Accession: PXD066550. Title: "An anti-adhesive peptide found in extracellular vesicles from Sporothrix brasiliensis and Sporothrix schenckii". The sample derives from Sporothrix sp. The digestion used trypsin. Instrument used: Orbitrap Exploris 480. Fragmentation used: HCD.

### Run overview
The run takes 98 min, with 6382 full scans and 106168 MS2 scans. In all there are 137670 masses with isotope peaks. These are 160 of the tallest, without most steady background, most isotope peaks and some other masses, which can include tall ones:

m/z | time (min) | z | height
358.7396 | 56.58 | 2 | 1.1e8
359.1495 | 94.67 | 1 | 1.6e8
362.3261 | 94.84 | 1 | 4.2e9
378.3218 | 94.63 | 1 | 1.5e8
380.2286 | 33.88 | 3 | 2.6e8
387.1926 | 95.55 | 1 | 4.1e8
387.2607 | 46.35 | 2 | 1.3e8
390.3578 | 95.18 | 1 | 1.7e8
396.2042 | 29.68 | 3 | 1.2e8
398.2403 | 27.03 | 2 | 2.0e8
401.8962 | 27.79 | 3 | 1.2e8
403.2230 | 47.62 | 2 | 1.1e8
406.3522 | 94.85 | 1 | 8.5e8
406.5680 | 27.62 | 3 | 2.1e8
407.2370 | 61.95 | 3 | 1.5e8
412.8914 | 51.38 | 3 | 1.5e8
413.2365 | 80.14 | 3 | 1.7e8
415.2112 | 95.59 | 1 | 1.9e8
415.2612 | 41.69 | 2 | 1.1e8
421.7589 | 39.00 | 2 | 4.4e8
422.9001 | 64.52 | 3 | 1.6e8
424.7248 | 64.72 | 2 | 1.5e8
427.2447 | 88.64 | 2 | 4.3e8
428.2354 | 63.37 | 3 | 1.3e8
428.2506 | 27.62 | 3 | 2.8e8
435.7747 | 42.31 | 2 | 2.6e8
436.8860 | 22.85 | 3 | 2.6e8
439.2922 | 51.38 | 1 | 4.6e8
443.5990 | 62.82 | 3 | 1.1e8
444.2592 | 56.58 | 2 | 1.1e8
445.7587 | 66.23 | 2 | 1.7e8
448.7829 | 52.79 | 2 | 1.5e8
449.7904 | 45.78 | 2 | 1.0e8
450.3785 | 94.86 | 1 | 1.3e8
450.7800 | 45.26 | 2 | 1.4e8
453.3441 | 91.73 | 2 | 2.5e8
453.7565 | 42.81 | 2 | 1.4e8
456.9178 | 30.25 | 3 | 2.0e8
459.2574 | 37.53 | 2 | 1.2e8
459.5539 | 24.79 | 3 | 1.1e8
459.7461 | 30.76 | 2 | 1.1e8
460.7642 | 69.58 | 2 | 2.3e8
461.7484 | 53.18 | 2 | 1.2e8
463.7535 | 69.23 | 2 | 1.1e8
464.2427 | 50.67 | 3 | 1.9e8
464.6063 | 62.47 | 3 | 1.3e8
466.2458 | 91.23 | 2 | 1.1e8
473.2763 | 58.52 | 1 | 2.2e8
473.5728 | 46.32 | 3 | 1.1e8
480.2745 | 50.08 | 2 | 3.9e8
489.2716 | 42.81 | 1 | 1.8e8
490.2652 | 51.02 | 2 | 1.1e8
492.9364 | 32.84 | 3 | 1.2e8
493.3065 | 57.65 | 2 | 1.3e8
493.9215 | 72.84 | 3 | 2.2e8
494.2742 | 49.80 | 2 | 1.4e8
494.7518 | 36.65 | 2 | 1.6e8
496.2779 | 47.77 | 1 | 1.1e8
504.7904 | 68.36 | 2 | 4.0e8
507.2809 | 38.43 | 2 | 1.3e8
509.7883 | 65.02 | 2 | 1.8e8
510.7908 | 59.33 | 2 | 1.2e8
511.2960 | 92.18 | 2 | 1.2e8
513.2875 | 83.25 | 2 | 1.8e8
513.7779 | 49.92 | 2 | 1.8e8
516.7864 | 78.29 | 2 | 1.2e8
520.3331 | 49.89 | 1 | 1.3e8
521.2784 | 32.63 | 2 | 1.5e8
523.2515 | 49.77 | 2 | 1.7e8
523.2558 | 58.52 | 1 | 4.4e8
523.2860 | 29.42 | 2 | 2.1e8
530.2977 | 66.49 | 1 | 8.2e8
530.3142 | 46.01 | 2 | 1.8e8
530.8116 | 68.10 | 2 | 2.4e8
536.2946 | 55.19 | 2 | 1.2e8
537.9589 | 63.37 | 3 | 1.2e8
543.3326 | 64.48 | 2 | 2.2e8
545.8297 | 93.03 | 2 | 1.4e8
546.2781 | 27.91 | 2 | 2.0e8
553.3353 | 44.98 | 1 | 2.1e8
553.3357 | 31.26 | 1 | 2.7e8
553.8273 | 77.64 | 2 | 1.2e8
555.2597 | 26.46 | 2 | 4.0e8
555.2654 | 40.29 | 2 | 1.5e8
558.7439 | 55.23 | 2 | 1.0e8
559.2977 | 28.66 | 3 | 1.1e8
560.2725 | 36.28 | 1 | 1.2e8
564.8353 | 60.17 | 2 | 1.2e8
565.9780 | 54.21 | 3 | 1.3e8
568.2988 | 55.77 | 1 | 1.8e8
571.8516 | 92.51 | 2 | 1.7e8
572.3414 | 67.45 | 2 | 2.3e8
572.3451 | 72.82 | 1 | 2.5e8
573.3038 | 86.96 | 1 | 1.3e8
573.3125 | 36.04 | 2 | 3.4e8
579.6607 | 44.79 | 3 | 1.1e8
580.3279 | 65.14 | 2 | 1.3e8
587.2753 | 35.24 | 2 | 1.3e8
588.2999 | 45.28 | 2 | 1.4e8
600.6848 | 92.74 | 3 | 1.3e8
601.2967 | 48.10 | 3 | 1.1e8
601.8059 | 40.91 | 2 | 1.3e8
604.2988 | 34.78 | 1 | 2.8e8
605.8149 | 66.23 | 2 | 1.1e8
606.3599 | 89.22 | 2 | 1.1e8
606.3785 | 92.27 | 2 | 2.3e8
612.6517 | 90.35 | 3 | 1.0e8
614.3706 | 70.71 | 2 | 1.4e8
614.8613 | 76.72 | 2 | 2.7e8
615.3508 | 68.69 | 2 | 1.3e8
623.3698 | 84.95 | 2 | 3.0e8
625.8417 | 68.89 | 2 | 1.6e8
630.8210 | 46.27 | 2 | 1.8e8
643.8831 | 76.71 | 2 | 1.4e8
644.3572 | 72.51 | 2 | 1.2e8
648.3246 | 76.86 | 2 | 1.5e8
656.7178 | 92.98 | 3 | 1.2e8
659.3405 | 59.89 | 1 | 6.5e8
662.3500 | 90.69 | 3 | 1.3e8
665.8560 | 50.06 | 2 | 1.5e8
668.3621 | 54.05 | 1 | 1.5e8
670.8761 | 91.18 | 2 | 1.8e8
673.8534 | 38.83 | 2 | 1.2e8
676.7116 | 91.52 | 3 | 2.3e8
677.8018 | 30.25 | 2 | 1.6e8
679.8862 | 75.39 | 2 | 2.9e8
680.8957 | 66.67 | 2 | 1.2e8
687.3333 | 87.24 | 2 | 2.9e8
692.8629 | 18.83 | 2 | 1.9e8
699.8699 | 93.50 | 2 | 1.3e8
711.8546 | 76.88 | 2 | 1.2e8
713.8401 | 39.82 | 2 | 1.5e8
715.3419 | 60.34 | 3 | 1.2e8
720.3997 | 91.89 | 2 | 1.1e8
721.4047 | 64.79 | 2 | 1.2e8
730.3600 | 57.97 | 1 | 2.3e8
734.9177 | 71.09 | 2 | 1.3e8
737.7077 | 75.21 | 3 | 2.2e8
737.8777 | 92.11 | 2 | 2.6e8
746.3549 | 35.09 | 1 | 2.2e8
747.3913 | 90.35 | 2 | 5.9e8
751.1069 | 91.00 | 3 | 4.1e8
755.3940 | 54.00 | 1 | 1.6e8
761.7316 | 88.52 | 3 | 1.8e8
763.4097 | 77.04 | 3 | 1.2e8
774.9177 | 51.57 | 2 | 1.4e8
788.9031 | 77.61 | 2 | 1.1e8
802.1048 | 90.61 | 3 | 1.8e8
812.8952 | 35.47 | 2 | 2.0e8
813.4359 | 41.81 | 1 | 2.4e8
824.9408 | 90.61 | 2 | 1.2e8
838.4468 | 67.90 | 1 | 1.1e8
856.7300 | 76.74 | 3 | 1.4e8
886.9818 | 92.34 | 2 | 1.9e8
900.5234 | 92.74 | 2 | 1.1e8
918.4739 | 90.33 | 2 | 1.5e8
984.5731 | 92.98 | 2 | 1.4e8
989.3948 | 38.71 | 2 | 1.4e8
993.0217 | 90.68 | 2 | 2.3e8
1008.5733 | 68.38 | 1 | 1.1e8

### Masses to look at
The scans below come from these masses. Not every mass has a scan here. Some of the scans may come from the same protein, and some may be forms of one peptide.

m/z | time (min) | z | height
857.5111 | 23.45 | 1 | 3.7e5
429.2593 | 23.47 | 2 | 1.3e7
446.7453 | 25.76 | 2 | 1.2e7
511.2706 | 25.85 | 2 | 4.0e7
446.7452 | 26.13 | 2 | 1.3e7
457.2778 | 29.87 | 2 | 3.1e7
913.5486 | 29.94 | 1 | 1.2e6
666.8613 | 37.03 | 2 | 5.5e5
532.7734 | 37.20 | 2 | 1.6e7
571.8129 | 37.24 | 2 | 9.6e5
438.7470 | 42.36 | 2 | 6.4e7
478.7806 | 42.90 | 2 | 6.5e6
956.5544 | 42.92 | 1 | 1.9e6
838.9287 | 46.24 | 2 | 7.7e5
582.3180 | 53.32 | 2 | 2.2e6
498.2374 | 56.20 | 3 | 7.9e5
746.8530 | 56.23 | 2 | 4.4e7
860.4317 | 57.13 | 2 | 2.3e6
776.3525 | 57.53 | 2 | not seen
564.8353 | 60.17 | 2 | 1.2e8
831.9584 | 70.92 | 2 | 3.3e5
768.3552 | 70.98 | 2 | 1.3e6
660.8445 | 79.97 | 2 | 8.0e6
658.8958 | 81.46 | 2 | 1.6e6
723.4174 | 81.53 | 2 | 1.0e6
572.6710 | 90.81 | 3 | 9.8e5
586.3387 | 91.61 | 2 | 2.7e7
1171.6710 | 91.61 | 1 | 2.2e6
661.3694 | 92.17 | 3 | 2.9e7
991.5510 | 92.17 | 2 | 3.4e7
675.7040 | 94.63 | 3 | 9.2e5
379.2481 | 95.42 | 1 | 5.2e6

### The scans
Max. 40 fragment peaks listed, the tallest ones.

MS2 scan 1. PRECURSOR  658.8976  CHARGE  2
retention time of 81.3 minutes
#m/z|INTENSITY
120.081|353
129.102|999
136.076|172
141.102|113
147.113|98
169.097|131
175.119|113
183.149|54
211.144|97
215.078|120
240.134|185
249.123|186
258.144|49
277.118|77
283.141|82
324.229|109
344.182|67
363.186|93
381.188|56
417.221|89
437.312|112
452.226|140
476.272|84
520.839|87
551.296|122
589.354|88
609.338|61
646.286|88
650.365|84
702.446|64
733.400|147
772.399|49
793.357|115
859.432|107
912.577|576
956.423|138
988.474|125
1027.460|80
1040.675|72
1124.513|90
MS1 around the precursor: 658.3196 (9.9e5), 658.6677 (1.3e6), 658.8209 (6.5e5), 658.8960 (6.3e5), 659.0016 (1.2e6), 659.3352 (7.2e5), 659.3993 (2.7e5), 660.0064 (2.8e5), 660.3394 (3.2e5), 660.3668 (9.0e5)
Hits:
1. FEKPLILLSEK (very strong)
Explained peaks:
mz,ion
129.102,y1-H2O
912.577,y8
120.081,immonium F
249.123,a2
437.312,internal-PLIL
324.229,internal-PLI
147.113,y1
363.186,y3
589.354,y5
520.839,y9^2+
476.272,y4
277.118,b2
1040.675,y9
702.446,y6
258.144,y2-H2O

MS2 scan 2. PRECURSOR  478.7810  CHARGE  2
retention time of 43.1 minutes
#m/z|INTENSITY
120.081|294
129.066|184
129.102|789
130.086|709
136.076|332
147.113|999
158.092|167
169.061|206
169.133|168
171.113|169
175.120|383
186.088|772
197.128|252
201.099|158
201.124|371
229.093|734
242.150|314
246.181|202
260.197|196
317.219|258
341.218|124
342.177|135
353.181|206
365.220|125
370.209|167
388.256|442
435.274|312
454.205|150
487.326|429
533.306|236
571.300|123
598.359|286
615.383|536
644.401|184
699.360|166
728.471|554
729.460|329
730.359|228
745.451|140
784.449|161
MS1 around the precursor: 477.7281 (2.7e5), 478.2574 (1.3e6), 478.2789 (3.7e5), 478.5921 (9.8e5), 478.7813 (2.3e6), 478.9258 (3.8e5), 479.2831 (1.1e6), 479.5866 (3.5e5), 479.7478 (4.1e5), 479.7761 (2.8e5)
Hits:
1. [Carbamyl]-GQLQVAAVK (strong)
Explained peaks:
mz,ion
147.113,y1
129.102,y1-H2O
229.093,b2
130.086,y1-NH3
728.471,y7
615.383,y6
388.256,y4
487.326,y5
242.150,internal-QL
598.359,y6-NH3
317.219,y3
246.181,y2
171.113,internal-VA
370.209,internal-QLQ
201.099,a2
342.177,b3
341.218,internal-LQV

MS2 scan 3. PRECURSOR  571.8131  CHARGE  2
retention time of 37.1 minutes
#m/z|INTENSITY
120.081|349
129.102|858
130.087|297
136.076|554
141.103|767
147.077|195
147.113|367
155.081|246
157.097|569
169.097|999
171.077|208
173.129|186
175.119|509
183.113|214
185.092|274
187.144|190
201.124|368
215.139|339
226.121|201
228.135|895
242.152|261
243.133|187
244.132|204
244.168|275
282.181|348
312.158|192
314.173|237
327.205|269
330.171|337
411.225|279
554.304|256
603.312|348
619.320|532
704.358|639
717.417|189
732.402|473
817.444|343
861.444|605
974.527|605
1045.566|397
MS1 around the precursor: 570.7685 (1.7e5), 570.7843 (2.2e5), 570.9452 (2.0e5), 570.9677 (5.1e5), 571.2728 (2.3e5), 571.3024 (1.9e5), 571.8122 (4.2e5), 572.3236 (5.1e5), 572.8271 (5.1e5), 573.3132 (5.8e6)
Hits:
1. PALEISTQQR (very strong)
Explained peaks:
mz,ion
169.097,b2
141.103,a2
861.444,y7
974.527,y8
619.320,y5
175.119,y1
732.402,y6
1045.566,y9
282.181,b3
411.225,b4
314.173,internal-ALE

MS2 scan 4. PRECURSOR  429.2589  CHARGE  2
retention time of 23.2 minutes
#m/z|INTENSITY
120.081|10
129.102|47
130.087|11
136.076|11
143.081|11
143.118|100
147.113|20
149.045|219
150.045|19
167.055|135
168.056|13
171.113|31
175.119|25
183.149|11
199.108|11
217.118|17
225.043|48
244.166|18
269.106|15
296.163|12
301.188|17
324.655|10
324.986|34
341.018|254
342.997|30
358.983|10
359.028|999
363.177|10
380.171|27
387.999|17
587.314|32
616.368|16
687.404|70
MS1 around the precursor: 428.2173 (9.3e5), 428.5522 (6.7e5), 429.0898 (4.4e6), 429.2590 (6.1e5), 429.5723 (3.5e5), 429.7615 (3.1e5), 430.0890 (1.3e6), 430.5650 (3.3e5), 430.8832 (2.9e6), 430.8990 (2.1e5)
Hits:
1. AVATTLGPK (strong)
Explained peaks:
mz,ion
143.118,a2
687.404,y7
129.102,y1-H2O
171.113,b2
147.113,y1
244.166,y2
301.188,y3
616.368,y6
130.087,y1-NH3

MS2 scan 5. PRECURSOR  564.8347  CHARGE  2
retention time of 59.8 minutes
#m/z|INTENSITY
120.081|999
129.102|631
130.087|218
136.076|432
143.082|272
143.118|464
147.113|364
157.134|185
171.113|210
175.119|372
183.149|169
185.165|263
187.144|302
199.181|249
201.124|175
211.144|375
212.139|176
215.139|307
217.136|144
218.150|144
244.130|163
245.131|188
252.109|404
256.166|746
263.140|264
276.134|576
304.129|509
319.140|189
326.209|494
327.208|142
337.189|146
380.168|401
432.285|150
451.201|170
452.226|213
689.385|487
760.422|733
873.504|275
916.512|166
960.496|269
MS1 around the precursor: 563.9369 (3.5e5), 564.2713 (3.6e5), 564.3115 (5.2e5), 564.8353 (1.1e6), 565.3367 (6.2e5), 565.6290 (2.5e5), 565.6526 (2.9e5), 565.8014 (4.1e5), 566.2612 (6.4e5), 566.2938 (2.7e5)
Hits:
1. AALLAGAETLAK (very strong)
Explained peaks:
mz,ion
256.166,b3
760.422,y8
129.102,y1-H2O
689.385,y7
147.113,y1
873.504,y9
143.082,b2
130.087,y1-NH3
201.124,y2-NH3
432.285,y4
218.150,y2

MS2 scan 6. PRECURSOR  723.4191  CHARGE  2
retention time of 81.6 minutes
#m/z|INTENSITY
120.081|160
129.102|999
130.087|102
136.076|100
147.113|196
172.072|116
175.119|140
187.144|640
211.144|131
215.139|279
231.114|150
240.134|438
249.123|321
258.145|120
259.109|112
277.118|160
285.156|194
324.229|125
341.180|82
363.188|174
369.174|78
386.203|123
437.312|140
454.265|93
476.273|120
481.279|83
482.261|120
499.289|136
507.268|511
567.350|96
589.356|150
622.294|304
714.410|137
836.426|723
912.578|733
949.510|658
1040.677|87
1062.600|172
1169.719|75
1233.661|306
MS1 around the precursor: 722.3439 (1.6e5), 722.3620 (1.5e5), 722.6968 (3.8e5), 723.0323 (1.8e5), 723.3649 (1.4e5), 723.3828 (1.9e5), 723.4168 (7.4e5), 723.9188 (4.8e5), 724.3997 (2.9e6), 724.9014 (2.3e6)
Relative to scan 1, this peptide measures about 129.04 Da heavier. Shared peaks include scan 1's y1, y3, y4, y5, y8 and y9.
Hits:
1. EFEKPLILLSEK (very strong)
Explained peaks:
mz,ion
129.102,y1-H2O
912.578,y8
249.123,a2
147.113,y1
363.188,y3
120.081,immonium F
277.118,b2
589.356,y5
437.312,internal-PLIL
714.410,p-H2O^2+
324.229,internal-PLI
258.145,y2-H2O
476.273,y4
259.109,b2-H2O
130.087,y1-NH3
1040.677,y9
1169.719,y10

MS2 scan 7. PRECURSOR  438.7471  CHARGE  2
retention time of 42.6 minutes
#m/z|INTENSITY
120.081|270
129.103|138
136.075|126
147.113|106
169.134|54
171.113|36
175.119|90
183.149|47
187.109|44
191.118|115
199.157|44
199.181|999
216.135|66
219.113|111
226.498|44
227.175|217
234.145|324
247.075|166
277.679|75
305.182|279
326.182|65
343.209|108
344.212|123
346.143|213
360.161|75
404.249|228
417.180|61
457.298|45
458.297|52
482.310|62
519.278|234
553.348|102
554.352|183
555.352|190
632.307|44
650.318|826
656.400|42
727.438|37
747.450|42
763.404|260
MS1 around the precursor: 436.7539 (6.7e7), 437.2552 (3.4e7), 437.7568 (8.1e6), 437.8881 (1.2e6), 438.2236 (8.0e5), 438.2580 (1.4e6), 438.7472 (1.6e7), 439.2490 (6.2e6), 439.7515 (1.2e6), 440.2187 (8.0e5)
Hits:
1. LLMDVASK (weak)
2. LIMDVASK (weak)
The sequence fits with Ile and with Leu.
Explained peaks for the first candidate:
mz,ion
199.181,a2
650.318,y6
234.145,y2
305.182,y3
763.404,y7
519.278,y5
404.249,y4
227.175,b2
346.143,internal-MDV
247.075,internal-MD
129.103,y1-H2O
147.113,y1
360.161,internal-LMD
216.135,y2-H2O
417.180,internal-MDVA
632.307,y6-H2O
171.113,internal-VA

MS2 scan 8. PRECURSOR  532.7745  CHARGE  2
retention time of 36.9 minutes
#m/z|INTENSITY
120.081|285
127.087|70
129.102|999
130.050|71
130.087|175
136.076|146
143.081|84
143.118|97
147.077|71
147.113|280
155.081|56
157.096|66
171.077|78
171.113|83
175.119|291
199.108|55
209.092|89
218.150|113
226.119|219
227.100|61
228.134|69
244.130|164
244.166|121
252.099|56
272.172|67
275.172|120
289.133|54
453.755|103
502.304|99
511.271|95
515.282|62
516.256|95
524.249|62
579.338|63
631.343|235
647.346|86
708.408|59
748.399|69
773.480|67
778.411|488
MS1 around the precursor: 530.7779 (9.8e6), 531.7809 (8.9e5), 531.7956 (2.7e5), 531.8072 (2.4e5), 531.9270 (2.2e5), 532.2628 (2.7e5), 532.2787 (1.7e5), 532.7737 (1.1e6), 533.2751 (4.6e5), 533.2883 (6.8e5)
Hits:
1. [Carbamyl]-DKFENLGAK (strong)
Explained peaks:
mz,ion
129.102,y1-H2O
778.411,y7
120.081,immonium F
147.113,y1
631.343,y6
130.087,y1-NH3
275.172,y3
218.150,y2
453.755,y8^2+
502.304,y5

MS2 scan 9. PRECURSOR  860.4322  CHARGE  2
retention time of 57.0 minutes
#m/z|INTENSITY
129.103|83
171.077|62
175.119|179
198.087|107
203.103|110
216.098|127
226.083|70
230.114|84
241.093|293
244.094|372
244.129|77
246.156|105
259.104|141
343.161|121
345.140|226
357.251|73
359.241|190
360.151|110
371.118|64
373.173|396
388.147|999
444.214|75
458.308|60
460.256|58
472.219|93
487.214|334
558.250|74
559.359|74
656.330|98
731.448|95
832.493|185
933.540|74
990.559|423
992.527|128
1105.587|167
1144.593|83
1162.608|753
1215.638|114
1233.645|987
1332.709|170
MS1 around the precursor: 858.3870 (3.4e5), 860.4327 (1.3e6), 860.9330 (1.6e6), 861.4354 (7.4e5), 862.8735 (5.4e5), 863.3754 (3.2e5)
Hits:
1. [Carbamyl]-TNEVAGDGTTTATVLAR (strong)
Explained peaks:
mz,ion
388.147,b3
1233.645,y13
1162.608,y12
990.559,y10
244.094,internal-NE
487.214,b4
241.093,b2-H2O
359.241,y3
832.493,y8
175.119,y1
1332.709,y14
1105.587,y11
259.104,b2
216.098,internal-NE-CO
343.161,internal-NEV
1215.638,y13-H2O
203.103,internal-TT
360.151,a3
246.156,y2
731.448,y7
1144.593,y12-H2O
558.250,b5
559.359,y5
933.540,y9
226.083,internal-NE-H2O
371.118,b3-NH3
458.308,y4

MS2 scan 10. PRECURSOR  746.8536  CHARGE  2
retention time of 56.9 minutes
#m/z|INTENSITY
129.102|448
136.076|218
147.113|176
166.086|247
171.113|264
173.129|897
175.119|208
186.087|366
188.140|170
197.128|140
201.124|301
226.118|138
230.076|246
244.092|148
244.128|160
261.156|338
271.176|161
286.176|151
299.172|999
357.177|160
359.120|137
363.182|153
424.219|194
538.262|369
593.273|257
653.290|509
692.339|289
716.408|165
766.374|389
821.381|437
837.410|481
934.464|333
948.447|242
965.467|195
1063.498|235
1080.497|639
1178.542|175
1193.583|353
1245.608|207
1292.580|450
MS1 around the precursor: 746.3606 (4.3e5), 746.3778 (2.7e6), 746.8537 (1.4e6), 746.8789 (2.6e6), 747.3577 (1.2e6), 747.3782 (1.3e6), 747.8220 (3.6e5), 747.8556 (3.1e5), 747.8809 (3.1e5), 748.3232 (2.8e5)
Hits:
1. TVNDELEVTEGMR (very strong)
Explained peaks:
mz,ion
173.129,a2
1292.580,y11
821.381,y7
934.464,y8
201.124,b2
692.339,y6
593.273,y5
1063.498,y9
175.119,y1
1178.542,y10
363.182,y3
359.120,internal-NDE
Probable second peptide in the scan: LGQLDQAIDNYNK/2 at m/z 746.38, with y1 147.113, b2 171.113, y2 261.156, b3 299.172, y3 424.219, y4 538.262, y5 653.290, y6 766.374, y7 837.410, y8 965.467, y9 1080.497, y10 1193.583

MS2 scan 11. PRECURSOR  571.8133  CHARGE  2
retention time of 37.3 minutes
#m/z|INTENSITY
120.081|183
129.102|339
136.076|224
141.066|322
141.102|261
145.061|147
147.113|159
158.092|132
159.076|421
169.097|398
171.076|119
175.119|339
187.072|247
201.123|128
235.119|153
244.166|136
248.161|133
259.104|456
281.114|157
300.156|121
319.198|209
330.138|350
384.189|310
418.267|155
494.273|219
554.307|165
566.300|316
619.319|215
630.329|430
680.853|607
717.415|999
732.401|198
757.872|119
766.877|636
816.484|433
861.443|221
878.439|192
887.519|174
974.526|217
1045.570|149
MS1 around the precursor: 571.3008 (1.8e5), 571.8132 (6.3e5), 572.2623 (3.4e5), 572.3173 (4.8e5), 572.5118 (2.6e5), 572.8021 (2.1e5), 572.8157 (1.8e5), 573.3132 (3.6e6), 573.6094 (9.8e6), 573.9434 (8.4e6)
The same precursor as scan 3 and at about the same time. Shared peaks include scan 3's b2, y1, y5, y6, y7, y8 and y9.
Hits:
1. PALEISTQQR (very strong)
Explained peaks:
mz,ion
169.097,b2
175.119,y1
141.102,a2
861.443,y7
974.526,y8
619.319,y5
732.401,y6
1045.570,y9
158.092,y1-NH3

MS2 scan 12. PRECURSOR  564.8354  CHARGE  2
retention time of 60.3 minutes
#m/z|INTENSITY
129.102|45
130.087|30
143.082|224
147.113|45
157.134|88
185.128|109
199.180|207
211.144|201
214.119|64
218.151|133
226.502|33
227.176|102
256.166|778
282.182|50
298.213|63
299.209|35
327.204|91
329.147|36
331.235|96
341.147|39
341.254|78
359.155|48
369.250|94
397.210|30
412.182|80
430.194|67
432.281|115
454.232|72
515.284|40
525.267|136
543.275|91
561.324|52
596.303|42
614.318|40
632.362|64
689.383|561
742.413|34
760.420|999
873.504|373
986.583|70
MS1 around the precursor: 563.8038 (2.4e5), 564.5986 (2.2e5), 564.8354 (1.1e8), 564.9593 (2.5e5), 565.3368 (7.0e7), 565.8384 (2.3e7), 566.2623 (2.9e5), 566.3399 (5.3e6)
Same precursor as scan 5. Shared peaks include scan 5's b2, b3, y1, y2, y4, y7, y8 and y9.
Hits:
1. AALLAGAETLAK (very strong)
Explained peaks:
mz,ion
760.420,y8
256.166,b3
689.383,y7
873.504,y9
143.082,b2
199.180,internal-LL-CO
218.151,y2
432.281,y4
185.128,internal-AL
227.176,internal-LL
331.235,y3
369.250,b4
157.134,internal-AL-CO
341.254,a4
986.583,y10
632.362,y6
298.213,internal-ALL
561.324,y5
359.155,internal-GAET
147.113,y1
129.102,y1-H2O
329.147,internal-AGAE
742.413,y8-H2O
130.087,y1-NH3

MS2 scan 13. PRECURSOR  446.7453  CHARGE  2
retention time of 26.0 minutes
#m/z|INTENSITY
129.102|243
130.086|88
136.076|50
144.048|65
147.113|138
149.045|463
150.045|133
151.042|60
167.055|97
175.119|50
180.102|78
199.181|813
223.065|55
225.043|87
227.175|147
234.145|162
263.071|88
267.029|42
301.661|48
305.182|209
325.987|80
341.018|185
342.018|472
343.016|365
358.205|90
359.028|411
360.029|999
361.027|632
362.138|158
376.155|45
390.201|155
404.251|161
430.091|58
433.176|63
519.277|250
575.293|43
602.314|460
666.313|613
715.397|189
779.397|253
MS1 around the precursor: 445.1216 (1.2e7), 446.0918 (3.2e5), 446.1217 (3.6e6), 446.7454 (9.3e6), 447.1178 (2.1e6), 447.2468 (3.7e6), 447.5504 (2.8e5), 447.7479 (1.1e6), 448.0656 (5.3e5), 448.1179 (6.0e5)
Hits:
1. LLM[Oxidation]DVASK (weak)
2. LIM[Oxidation]DVASK (weak)
The sequence fits with Ile and with Leu.
Explained peaks for the first candidate:
mz,ion
199.181,a2
666.313,y6
602.314,y6-CH4SO
779.397,y7
519.277,y5
129.102,y1-H2O
305.182,y3
715.397,y7-CH4SO
234.145,y2
404.251,y4
362.138,internal-M[Oxidation]DV
390.201,y7^2+
227.175,b2
147.113,y1
358.205,y7-CH4SO^2+
130.086,y1-NH3
433.176,internal-M[Oxidation]DVA
376.155,internal-LM[Oxidation]D

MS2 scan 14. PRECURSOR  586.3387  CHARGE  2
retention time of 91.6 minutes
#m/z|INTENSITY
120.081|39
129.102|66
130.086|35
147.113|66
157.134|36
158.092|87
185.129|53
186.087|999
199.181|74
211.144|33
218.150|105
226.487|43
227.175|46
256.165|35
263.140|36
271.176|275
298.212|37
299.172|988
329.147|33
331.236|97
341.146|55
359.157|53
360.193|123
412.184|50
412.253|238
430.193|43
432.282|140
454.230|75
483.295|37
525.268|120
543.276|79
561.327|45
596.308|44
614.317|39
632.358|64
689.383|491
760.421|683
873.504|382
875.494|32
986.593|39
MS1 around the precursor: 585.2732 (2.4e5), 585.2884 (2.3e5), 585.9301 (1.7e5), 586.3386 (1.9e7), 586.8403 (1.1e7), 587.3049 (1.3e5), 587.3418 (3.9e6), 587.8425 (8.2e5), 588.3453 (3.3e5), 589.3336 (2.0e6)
Against scan 12, the neutral mass is about 43.01 Da heavier. Shared peaks include scan 12's y3, y4, y5, y6, y7, y8, y9 and y10. Shifted by that mass: that scan's b2 to 186.087, b3 to 299.172, b4 to 412.253.
Hits:
1. [Carbamyl]-AALLAGAETLAK (strong)
Explained peaks:
mz,ion
186.087,b2
299.172,b3
760.421,y8
689.383,y7
873.504,y9
271.176,a3
412.253,b4
432.282,y4
218.150,y2
331.236,y3
158.092,a2
199.181,internal-LL-CO
147.113,y1
129.102,y1-H2O
632.358,y6
185.129,internal-AL
359.157,internal-GAET
227.175,internal-LL
561.327,y5
986.593,y10
298.212,internal-ALL
483.295,b5
157.134,internal-AL-CO
130.086,y1-NH3
329.147,internal-AGAE

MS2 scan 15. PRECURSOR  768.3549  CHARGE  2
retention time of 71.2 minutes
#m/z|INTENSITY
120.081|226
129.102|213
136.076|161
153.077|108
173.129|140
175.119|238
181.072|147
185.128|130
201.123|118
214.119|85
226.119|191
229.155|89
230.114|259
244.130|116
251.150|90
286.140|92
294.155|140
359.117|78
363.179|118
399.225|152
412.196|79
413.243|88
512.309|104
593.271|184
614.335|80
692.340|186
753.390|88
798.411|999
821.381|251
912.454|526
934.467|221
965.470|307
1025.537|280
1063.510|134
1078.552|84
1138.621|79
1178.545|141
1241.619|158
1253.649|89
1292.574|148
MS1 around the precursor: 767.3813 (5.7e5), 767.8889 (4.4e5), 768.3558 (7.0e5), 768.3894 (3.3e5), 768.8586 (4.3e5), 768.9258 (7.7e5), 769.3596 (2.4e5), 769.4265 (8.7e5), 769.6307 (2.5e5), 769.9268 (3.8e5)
Against scan 10, the neutral mass is about 43.00 Da heavier. The peaks in common include scan 10's y3, y5, y6, y7, y8, y9, y10 and y11. Shifted by that mass: that scan's b2 to 244.130.
Hits:
1. [Carbamyl]-TVNDELEVTEGMR (strong)
Explained peaks:
mz,ion
821.381,y7
175.119,y1
934.467,y8
226.119,b2-H2O
692.340,y6
593.271,y5
1292.574,y11
1178.545,y10
1063.510,y9
363.179,y3
244.130,b2
359.117,internal-NDE

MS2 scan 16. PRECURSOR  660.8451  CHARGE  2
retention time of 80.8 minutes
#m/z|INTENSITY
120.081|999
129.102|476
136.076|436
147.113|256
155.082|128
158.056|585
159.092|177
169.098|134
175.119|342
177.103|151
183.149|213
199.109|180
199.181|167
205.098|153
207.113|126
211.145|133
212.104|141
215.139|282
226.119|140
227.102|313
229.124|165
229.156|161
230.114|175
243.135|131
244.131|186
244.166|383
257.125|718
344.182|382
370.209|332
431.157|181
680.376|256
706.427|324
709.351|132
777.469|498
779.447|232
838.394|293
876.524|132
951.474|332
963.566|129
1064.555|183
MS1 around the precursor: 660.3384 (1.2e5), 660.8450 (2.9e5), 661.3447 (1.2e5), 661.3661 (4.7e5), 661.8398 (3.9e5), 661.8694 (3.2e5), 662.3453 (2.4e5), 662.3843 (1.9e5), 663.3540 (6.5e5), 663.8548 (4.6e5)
Hits:
1. [Carbamyl]-NVLIESSFGSPK (strong)
Explained peaks:
mz,ion
120.081,immonium F
257.125,b2
158.056,b1
129.102,y1-H2O
244.166,y2
951.474,y9
370.209,b3
838.394,y8
147.113,y1
1064.555,y10
709.351,y7

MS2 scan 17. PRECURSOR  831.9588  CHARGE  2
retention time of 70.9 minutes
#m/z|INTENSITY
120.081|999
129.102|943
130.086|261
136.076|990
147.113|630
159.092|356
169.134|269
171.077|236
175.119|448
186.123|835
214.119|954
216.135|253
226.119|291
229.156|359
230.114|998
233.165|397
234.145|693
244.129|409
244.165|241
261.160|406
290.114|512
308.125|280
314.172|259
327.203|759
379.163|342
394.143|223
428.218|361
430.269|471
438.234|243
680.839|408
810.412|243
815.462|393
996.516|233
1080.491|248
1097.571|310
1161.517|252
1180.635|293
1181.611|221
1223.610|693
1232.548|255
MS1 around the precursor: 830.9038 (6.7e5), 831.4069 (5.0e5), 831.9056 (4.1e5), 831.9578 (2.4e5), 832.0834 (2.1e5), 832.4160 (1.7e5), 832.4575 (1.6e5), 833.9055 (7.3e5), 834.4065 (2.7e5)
Hits:
1. NVLIESSFGSPK[Carbamyl]ITK (very weak)
Explained peaks:
mz,ion
120.081,immonium F
214.119,b2
129.102,y1-H2O
186.123,a2
327.203,b3
1223.610,y11
147.113,y1
379.163,internal-SSFG
130.086,y1-NH3

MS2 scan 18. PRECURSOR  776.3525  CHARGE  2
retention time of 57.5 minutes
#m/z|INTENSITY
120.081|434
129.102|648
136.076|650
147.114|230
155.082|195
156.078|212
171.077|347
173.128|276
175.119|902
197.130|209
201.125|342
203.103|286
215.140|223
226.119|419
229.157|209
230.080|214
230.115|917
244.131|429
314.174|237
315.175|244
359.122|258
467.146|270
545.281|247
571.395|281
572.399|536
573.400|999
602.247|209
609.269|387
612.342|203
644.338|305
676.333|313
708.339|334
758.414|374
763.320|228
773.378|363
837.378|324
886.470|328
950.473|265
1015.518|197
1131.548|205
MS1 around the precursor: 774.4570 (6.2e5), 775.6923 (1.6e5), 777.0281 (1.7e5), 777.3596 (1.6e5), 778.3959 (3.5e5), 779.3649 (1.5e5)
Relative to scan 15, the neutral mass is about 16.00 Da heavier. Shared peaks include that scan's b2 and y1. Shifted by that mass: that scan's y5 to 609.269, y6 to 708.339, y7 to 837.378, y8 to 950.473.
Hits:
1. [Carbamyl]-TVNDELEVTEGM[Oxidation]R (strong)
Explained peaks:
mz,ion
175.119,y1
244.131,b2
226.119,b2-H2O
609.269,y5
773.378,y7-CH4SO
708.339,y6
886.470,y8-CH4SO
837.378,y7
644.338,y6-CH4SO
950.473,y8
359.122,internal-NDE
602.247,b5
1015.518,y9-CH4SO

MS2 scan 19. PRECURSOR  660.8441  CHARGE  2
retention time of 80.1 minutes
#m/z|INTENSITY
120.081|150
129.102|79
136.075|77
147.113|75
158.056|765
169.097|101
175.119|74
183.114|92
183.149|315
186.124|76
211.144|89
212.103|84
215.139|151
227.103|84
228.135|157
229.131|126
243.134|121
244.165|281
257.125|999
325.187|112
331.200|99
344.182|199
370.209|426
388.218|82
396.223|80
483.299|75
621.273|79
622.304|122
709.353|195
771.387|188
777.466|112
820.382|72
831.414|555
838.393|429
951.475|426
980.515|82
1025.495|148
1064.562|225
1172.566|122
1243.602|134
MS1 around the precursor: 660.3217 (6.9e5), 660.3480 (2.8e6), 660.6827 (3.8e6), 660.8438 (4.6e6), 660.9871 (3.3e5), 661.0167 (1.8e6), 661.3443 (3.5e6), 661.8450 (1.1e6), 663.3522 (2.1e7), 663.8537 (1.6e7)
The same precursor as scan 16. Recurring here: scan 16's b2, b3, y1, y2, y7, y8, y9 and y10.
Hits:
1. [Carbamyl]-NVLIESSFGSPK (strong)
Explained peaks:
mz,ion
257.125,b2
158.056,b1
838.393,y8
951.475,y9
370.209,b3
244.165,y2
1064.562,y10
709.353,y7
215.139,internal-IE-CO
120.081,immonium F
229.131,a2
243.134,internal-IE
331.200,y3
388.218,y4
129.102,y1-H2O
147.113,y1
820.382,y8-H2O

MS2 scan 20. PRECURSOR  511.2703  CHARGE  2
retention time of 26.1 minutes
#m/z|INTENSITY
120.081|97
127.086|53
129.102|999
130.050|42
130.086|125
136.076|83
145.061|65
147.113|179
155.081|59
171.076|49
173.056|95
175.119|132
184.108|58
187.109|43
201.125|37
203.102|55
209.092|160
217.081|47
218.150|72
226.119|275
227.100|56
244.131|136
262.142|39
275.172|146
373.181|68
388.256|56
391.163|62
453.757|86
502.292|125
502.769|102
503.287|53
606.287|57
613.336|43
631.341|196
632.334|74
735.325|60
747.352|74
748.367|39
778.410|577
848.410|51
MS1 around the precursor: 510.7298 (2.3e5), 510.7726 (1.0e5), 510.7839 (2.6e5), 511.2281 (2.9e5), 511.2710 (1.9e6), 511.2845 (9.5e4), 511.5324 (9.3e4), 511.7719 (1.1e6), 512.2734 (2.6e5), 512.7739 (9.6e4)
Against scan 8, this peptide measures about 43.01 Da lighter. Shared peaks include scan 8's y1, y2, y3, y6, y7 and y8^2+.
Hits:
1. DKFENLGAK (very strong)
Explained peaks:
mz,ion
129.102,y1-H2O
778.410,y7
226.119,b2-H2O
631.341,y6
147.113,y1
275.172,y3
244.131,b2
130.086,y1-NH3
120.081,immonium F
453.757,y8^2+
218.150,y2
391.163,internal-FEN
227.100,b2-NH3
388.256,y4
613.336,y6-H2O
201.125,y2-NH3

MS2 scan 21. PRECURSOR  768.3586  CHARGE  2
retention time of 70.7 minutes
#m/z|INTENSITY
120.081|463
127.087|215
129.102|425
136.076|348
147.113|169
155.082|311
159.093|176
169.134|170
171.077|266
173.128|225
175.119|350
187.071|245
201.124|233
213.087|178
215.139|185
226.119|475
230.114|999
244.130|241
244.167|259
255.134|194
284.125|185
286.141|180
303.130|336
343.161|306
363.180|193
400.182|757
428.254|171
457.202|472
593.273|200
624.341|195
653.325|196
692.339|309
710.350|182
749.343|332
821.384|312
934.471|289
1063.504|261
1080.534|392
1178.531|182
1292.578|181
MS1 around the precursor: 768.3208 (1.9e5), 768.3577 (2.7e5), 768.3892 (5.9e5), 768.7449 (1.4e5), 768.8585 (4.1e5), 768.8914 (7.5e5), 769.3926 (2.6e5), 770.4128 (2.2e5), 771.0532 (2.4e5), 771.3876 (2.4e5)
The same precursor as scan 15. Recurring here: that scan's y3, y5, y6, y7, y8, y9, y10 and y11.
Hits:
1. [Carbamyl]-TVNDELEVTEGMR (strong)
Explained peaks:
mz,ion
226.119,b2-H2O
175.119,y1
821.384,y7
692.339,y6
934.471,y8
1063.504,y9
244.130,b2
593.273,y5
363.180,y3
1178.531,y10
1292.578,y11

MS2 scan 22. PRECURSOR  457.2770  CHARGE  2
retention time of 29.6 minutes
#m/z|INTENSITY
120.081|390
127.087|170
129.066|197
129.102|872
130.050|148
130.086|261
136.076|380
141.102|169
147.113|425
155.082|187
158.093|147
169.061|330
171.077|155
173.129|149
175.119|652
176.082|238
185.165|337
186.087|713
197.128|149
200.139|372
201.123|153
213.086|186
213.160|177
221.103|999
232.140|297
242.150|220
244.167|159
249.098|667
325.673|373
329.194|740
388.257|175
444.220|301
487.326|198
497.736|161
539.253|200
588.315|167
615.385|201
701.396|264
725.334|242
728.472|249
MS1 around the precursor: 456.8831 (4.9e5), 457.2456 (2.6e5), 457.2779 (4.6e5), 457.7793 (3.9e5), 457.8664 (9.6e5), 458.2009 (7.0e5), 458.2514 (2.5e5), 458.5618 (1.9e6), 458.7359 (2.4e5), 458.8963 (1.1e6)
Relative to scan 2, the neutral mass is about 43.01 Da lighter. Recurring here: scan 2's y1, y4, y5, y6 and y7. Shifted by that mass: that scan's b2 to 186.087.
Hits:
1. GQLQVAAVK (very strong)
Explained peaks:
mz,ion
129.102,y1-H2O
186.087,b2
147.113,y1
169.061,b2-NH3
130.086,y1-NH3
728.472,y7
242.150,internal-VAA
615.385,y6
487.326,y5
388.257,y4
244.167,y5^2+
158.093,a2

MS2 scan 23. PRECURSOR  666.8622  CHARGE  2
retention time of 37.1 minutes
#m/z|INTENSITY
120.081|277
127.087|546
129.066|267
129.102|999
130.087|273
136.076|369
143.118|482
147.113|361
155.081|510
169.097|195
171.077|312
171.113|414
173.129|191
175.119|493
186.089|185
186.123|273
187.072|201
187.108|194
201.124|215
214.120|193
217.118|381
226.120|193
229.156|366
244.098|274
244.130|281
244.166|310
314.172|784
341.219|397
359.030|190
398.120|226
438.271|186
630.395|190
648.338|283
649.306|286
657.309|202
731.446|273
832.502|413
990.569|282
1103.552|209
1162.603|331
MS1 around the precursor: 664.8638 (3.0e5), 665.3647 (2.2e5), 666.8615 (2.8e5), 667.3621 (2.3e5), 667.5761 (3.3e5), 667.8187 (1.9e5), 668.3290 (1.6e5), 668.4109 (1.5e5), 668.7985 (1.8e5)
Compared with scan 9, this peptide measures about 387.14 Da lighter. Shared peaks include that scan's y1, y7, y8, y10 and y12. Moved by the same mass: scan 9's b5 to 171.113 (b2 here).
Hits:
1. VAGDGTTTATVLAR (strong)
Explained peaks:
mz,ion
175.119,y1
143.118,a2
171.113,b2
832.502,y8
1162.603,y12
990.569,y10
731.446,y7
630.395,y6

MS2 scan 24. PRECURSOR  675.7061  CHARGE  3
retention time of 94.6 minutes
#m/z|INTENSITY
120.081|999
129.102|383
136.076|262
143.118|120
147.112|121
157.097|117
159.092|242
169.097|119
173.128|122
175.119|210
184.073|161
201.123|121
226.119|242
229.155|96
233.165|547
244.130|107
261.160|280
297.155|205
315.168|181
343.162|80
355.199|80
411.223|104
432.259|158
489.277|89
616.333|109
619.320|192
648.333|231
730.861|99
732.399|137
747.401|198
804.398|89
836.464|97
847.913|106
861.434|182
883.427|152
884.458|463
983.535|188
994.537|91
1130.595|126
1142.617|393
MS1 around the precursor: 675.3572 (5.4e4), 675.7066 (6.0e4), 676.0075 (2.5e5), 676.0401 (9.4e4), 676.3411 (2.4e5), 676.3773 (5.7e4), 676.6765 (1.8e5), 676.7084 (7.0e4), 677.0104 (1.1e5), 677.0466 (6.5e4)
Hits:
1. [Carbamyl]-ISAVQDIIPALEISTQQR (weak)
Explained peaks:
mz,ion
1142.617,y10
129.102,a1
226.119,b2-H2O
175.119,y1
297.155,b3-H2O
619.320,y5
861.434,y7
315.168,b3
732.399,y6
157.097,b1
244.130,b2
411.223,internal-PALE
343.162,internal-VQD

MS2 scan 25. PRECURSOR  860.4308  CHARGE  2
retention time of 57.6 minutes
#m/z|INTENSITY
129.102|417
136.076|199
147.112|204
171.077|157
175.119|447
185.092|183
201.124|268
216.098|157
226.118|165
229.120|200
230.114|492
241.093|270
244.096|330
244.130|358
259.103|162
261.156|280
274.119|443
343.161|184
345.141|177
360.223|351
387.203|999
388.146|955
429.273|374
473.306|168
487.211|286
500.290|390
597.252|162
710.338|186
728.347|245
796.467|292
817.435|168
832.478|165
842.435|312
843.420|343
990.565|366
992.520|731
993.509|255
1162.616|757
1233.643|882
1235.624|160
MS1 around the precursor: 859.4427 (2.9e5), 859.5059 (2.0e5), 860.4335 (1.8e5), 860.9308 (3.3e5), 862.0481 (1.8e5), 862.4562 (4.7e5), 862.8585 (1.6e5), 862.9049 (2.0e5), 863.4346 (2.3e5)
Hits:
1. [Carbamyl]-TNEVAGDGTTTATVLAR (weak)
Explained peaks:
mz,ion
388.146,b3
1233.643,y13
1162.616,y12
175.119,y1
990.565,y10
487.211,b4
241.093,b2-H2O
343.161,internal-NEV
832.478,y8
597.252,b6-H2O
259.103,b2

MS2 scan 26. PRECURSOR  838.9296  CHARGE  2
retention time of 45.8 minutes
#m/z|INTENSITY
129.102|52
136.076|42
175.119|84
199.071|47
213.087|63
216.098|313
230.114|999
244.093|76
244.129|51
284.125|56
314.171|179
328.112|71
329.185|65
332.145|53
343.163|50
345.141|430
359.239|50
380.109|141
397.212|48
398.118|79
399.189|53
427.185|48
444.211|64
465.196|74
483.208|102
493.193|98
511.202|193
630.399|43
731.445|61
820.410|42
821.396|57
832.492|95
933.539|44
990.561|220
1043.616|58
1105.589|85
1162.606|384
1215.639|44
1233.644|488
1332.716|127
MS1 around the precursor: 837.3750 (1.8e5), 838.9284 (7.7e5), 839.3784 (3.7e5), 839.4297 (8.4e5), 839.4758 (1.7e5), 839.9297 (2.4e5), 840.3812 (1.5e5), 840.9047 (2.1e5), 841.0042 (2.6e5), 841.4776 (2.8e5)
Compared with scan 9, the neutral mass is about 43.01 Da lighter. The peaks in common include that scan's y7, y8, y9, y10, y11, y12, y13 and y14. Shifted by that mass: that scan's b2 to 216.098, b3 to 345.141, b4 to 444.211.
Hits:
1. TNEVAGDGTTTATVLAR (very strong)
Explained peaks:
mz,ion
1233.644,y13
345.141,b3
1162.606,y12
216.098,b2
990.561,y10
1332.716,y14
832.492,y8
1105.589,y11
175.119,y1
244.093,internal-NE
328.112,b3-NH3
444.211,b4
731.445,y7
343.163,internal-NEV
359.239,y3
427.185,b4-NH3
199.071,b2-NH3
933.539,y9
1215.639,y13-H2O
630.399,y6

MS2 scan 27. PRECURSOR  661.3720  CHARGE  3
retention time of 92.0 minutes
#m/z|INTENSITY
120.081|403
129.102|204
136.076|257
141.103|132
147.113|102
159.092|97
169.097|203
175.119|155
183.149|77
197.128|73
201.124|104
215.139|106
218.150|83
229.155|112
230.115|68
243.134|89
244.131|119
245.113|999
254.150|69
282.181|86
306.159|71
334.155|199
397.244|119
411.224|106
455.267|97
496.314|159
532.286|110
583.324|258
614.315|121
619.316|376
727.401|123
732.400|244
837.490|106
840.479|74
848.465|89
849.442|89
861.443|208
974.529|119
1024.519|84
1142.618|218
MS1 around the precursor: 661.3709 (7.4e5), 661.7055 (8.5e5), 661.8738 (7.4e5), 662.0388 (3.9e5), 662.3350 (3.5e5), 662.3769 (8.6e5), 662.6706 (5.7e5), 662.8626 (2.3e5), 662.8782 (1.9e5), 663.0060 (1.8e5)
Compared with scan 11, this peptide measures about 839.48 Da heavier. Recurring here: scan 11's y1, y5, y6, y7 and y8.
Hits:
1. ISAVQDIIPALEISTQQR (very strong)
Explained peaks:
mz,ion
619.316,y5
732.400,y6
1142.618,y10
861.443,y7
175.119,y1
727.401,b7
614.315,b6
974.529,y8
532.286,y4
411.224,internal-PALE
201.124,b2
282.181,internal-IPA
840.479,b8
254.150,b3-H2O

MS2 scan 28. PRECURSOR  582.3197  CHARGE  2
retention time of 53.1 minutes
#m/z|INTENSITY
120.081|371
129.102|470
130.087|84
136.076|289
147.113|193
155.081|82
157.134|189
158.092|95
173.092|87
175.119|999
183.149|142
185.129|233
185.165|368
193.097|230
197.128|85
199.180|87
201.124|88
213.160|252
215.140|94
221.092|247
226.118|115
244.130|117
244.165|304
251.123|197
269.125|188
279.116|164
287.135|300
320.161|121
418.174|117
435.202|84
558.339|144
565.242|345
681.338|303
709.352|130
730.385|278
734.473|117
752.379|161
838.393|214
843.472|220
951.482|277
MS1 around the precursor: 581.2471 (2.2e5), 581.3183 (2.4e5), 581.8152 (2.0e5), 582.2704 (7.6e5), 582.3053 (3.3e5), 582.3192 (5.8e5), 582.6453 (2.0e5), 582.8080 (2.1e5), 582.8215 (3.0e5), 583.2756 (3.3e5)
Against scan 19, this peptide measures about 157.05 Da lighter. Shared peaks include that scan's y1, y2, y7, y8 and y9. Shifted by that mass: scan 19's b3 to 213.160 (b2 here).
Hits:
1. VLIESSFGSPK (very strong)
Explained peaks:
mz,ion
129.102,y1-H2O
120.081,immonium F
185.165,a2
244.165,y2
951.482,y9
213.160,b2
838.393,y8
147.113,y1
709.352,y7
130.087,y1-NH3

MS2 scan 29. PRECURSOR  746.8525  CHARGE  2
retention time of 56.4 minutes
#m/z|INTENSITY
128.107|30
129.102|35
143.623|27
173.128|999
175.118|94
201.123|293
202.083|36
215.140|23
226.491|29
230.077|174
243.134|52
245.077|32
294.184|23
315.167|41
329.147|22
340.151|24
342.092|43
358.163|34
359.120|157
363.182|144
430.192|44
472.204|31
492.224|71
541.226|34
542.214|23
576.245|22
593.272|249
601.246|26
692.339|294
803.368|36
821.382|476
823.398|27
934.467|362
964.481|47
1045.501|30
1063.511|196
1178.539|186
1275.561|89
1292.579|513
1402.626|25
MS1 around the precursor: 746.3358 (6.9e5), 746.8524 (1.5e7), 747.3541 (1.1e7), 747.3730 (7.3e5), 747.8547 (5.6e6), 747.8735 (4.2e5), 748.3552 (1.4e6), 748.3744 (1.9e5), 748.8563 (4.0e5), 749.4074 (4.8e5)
The same precursor as scan 10. Recurring here: scan 10's y3, y5, y6, y7, y8, y9, y10 and y11.
Hits:
1. TVNDELEVTEGMR (very strong)
Explained peaks:
mz,ion
173.128,a2
1292.579,y11
821.382,y7
934.467,y8
692.339,y6
201.123,b2
593.272,y5
1063.511,y9
1178.539,y10
230.077,internal-ND
359.120,internal-NDE
363.182,y3
175.118,y1
1275.561,y11-NH3
492.224,y4
243.134,internal-EL
430.192,b4
315.167,b3
202.083,internal-ND-CO
803.368,y7-H2O
358.163,internal-DEL
541.226,b5-H2O
245.077,internal-DE
472.204,internal-NDEL
1045.501,y9-H2O
340.151,internal-DEL-H2O
542.214,b5-NH3
215.140,internal-EL-CO
329.147,internal-VND
576.245,y5-NH3

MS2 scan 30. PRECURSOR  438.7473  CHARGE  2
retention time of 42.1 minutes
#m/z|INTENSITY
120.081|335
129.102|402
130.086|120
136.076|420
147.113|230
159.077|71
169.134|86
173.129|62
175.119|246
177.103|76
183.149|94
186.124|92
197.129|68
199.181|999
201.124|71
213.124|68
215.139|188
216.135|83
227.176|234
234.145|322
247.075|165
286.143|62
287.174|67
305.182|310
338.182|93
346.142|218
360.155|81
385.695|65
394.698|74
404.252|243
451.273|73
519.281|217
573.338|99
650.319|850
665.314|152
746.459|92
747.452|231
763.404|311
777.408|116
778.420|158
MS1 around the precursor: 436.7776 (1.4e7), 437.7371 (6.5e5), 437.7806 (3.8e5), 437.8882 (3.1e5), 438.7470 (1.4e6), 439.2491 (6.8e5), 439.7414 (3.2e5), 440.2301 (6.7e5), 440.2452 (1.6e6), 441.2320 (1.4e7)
Hits:
1. LLMDVASK (weak)
2. LIMDVASK (weak)
The sequence fits with Ile and with Leu.
Explained peaks for the first candidate:
mz,ion
199.181,a2
650.319,y6
129.102,y1-H2O
234.145,y2
763.404,y7
305.182,y3
404.252,y4
227.176,b2
147.113,y1
346.142,internal-MDV
519.281,y5
247.075,internal-MD
130.086,y1-NH3
216.135,y2-H2O
159.077,internal-AS
287.174,y3-H2O
286.143,internal-DVA

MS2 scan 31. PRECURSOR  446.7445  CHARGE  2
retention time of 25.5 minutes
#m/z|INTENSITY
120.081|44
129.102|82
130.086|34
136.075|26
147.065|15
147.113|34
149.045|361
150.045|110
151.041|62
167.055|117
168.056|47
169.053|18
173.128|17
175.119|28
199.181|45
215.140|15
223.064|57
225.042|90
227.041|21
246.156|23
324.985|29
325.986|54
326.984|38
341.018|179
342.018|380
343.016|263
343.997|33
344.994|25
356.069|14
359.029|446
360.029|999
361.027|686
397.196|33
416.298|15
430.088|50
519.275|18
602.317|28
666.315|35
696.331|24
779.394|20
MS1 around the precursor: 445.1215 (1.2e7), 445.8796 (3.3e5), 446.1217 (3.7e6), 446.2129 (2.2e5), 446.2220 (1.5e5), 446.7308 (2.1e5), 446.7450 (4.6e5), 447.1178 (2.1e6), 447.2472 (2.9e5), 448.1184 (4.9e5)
Hits:
1. LLM[Oxidation]DVASK (weak)
2. LIM[Oxidation]DVASK (weak)
The sequence fits with Ile and with Leu.
Explained peaks for the first candidate:
mz,ion
129.102,y1-H2O
199.181,a2
666.315,y6
130.086,y1-NH3
147.113,y1
602.317,y6-CH4SO
779.394,y7
519.275,y5

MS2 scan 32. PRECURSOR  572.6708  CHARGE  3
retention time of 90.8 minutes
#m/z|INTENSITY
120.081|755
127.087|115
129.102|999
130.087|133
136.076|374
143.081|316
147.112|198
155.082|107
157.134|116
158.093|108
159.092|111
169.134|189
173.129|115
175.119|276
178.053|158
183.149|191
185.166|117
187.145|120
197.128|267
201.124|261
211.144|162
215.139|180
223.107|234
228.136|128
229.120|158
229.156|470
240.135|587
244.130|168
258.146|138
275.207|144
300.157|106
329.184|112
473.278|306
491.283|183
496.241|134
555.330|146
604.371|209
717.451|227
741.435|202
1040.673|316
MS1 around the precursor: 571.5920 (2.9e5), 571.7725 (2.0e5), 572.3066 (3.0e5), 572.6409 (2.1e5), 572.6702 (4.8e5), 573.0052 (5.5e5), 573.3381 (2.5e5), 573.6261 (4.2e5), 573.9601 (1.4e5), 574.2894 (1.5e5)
Hits:
1. [Carbamyl]-VEFEKPLILLSEKK (weak)
2. VEFEK[Carbamyl]PLILLSEKK (very weak)
Same sequence; the site is what is uncertain.
Explained peaks for the first candidate:
mz,ion
129.102,y1-H2O
120.081,immonium F
143.081,b1
1040.673,y9
717.451,y6
604.371,y5
147.112,y1
491.283,y4
244.130,a2
275.207,y2
130.087,y1-NH3

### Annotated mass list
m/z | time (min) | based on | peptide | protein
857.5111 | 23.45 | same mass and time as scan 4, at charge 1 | AVATTLGPK | HSP60
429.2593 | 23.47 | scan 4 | AVATTLGPK | HSP60
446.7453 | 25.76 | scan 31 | LLM[Oxidation]DVASK (I or L uncertain) | HSP60
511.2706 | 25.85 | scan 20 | DKFENLGAK | HSP60
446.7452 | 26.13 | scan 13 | LLM[Oxidation]DVASK (I or L uncertain) | HSP60
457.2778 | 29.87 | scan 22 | GQLQVAAVK | HSP60
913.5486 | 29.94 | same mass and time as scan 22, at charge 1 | GQLQVAAVK | HSP60
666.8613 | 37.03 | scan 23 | VAGDGTTTATVLAR | HSP60
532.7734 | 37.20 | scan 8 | [Carbamyl]-DKFENLGAK | HSP60
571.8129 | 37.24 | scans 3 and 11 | PALEISTQQR | HSP60
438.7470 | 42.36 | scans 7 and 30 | LLMDVASK (I or L uncertain) | HSP60
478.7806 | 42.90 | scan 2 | [Carbamyl]-GQLQVAAVK | HSP60
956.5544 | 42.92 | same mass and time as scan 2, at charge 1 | [Carbamyl]-GQLQVAAVK | HSP60
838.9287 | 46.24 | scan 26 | TNEVAGDGTTTATVLAR | HSP60
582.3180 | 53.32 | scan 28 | VLIESSFGSPK | HSP60
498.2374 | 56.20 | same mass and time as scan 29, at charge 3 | TVNDELEVTEGMR | HSP60
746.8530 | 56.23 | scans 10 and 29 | TVNDELEVTEGMR | HSP60
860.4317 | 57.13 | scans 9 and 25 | [Carbamyl]-TNEVAGDGTTTATVLAR | HSP60
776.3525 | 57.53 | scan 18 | [Carbamyl]-TVNDELEVTEGM[Oxidation]R | HSP60
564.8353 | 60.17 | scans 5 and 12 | AALLAGAETLAK | HSP60
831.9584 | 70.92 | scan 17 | NVLIESSFGSPK[Carbamyl]ITK (only a guess) | HSP60, if the peptide is right
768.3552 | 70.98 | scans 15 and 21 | [Carbamyl]-TVNDELEVTEGMR | HSP60
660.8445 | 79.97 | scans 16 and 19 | [Carbamyl]-NVLIESSFGSPK | HSP60
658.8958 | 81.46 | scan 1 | FEKPLILLSEK | HSP60
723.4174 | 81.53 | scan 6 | EFEKPLILLSEK | HSP60
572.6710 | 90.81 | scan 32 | [Carbamyl]-VEFEKPLILLSEKK (uncertain) | HSP60, if the peptide is right
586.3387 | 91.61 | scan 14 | [Carbamyl]-AALLAGAETLAK | HSP60
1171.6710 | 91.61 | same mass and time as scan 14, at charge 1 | [Carbamyl]-AALLAGAETLAK | HSP60
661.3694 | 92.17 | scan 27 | ISAVQDIIPALEISTQQR | HSP60
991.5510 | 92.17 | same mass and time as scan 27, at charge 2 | ISAVQDIIPALEISTQQR | HSP60
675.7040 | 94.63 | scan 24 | [Carbamyl]-ISAVQDIIPALEISTQQR (only a guess) | HSP60, if the peptide is right
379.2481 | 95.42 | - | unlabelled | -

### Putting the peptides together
- Scans 1, 2, 3, 4, 5, 6, 7, 8, 9, 10, 11, 12, 13, 14, 15, 16, 18, 19, 20, 21, 22, 23, 26, 27, 28, 29, 30 and 31: 14 peptides of Chaperonin (HSP60, A0ABP0BD99, Sporothrix eucalyptigena). These scans cover residues 47-67, 70-81, 97-130, 215-227, 247-258, 260-277 and 302-310 of its 591 residues. Scans 17, 24, 25 and 32 may belong here too.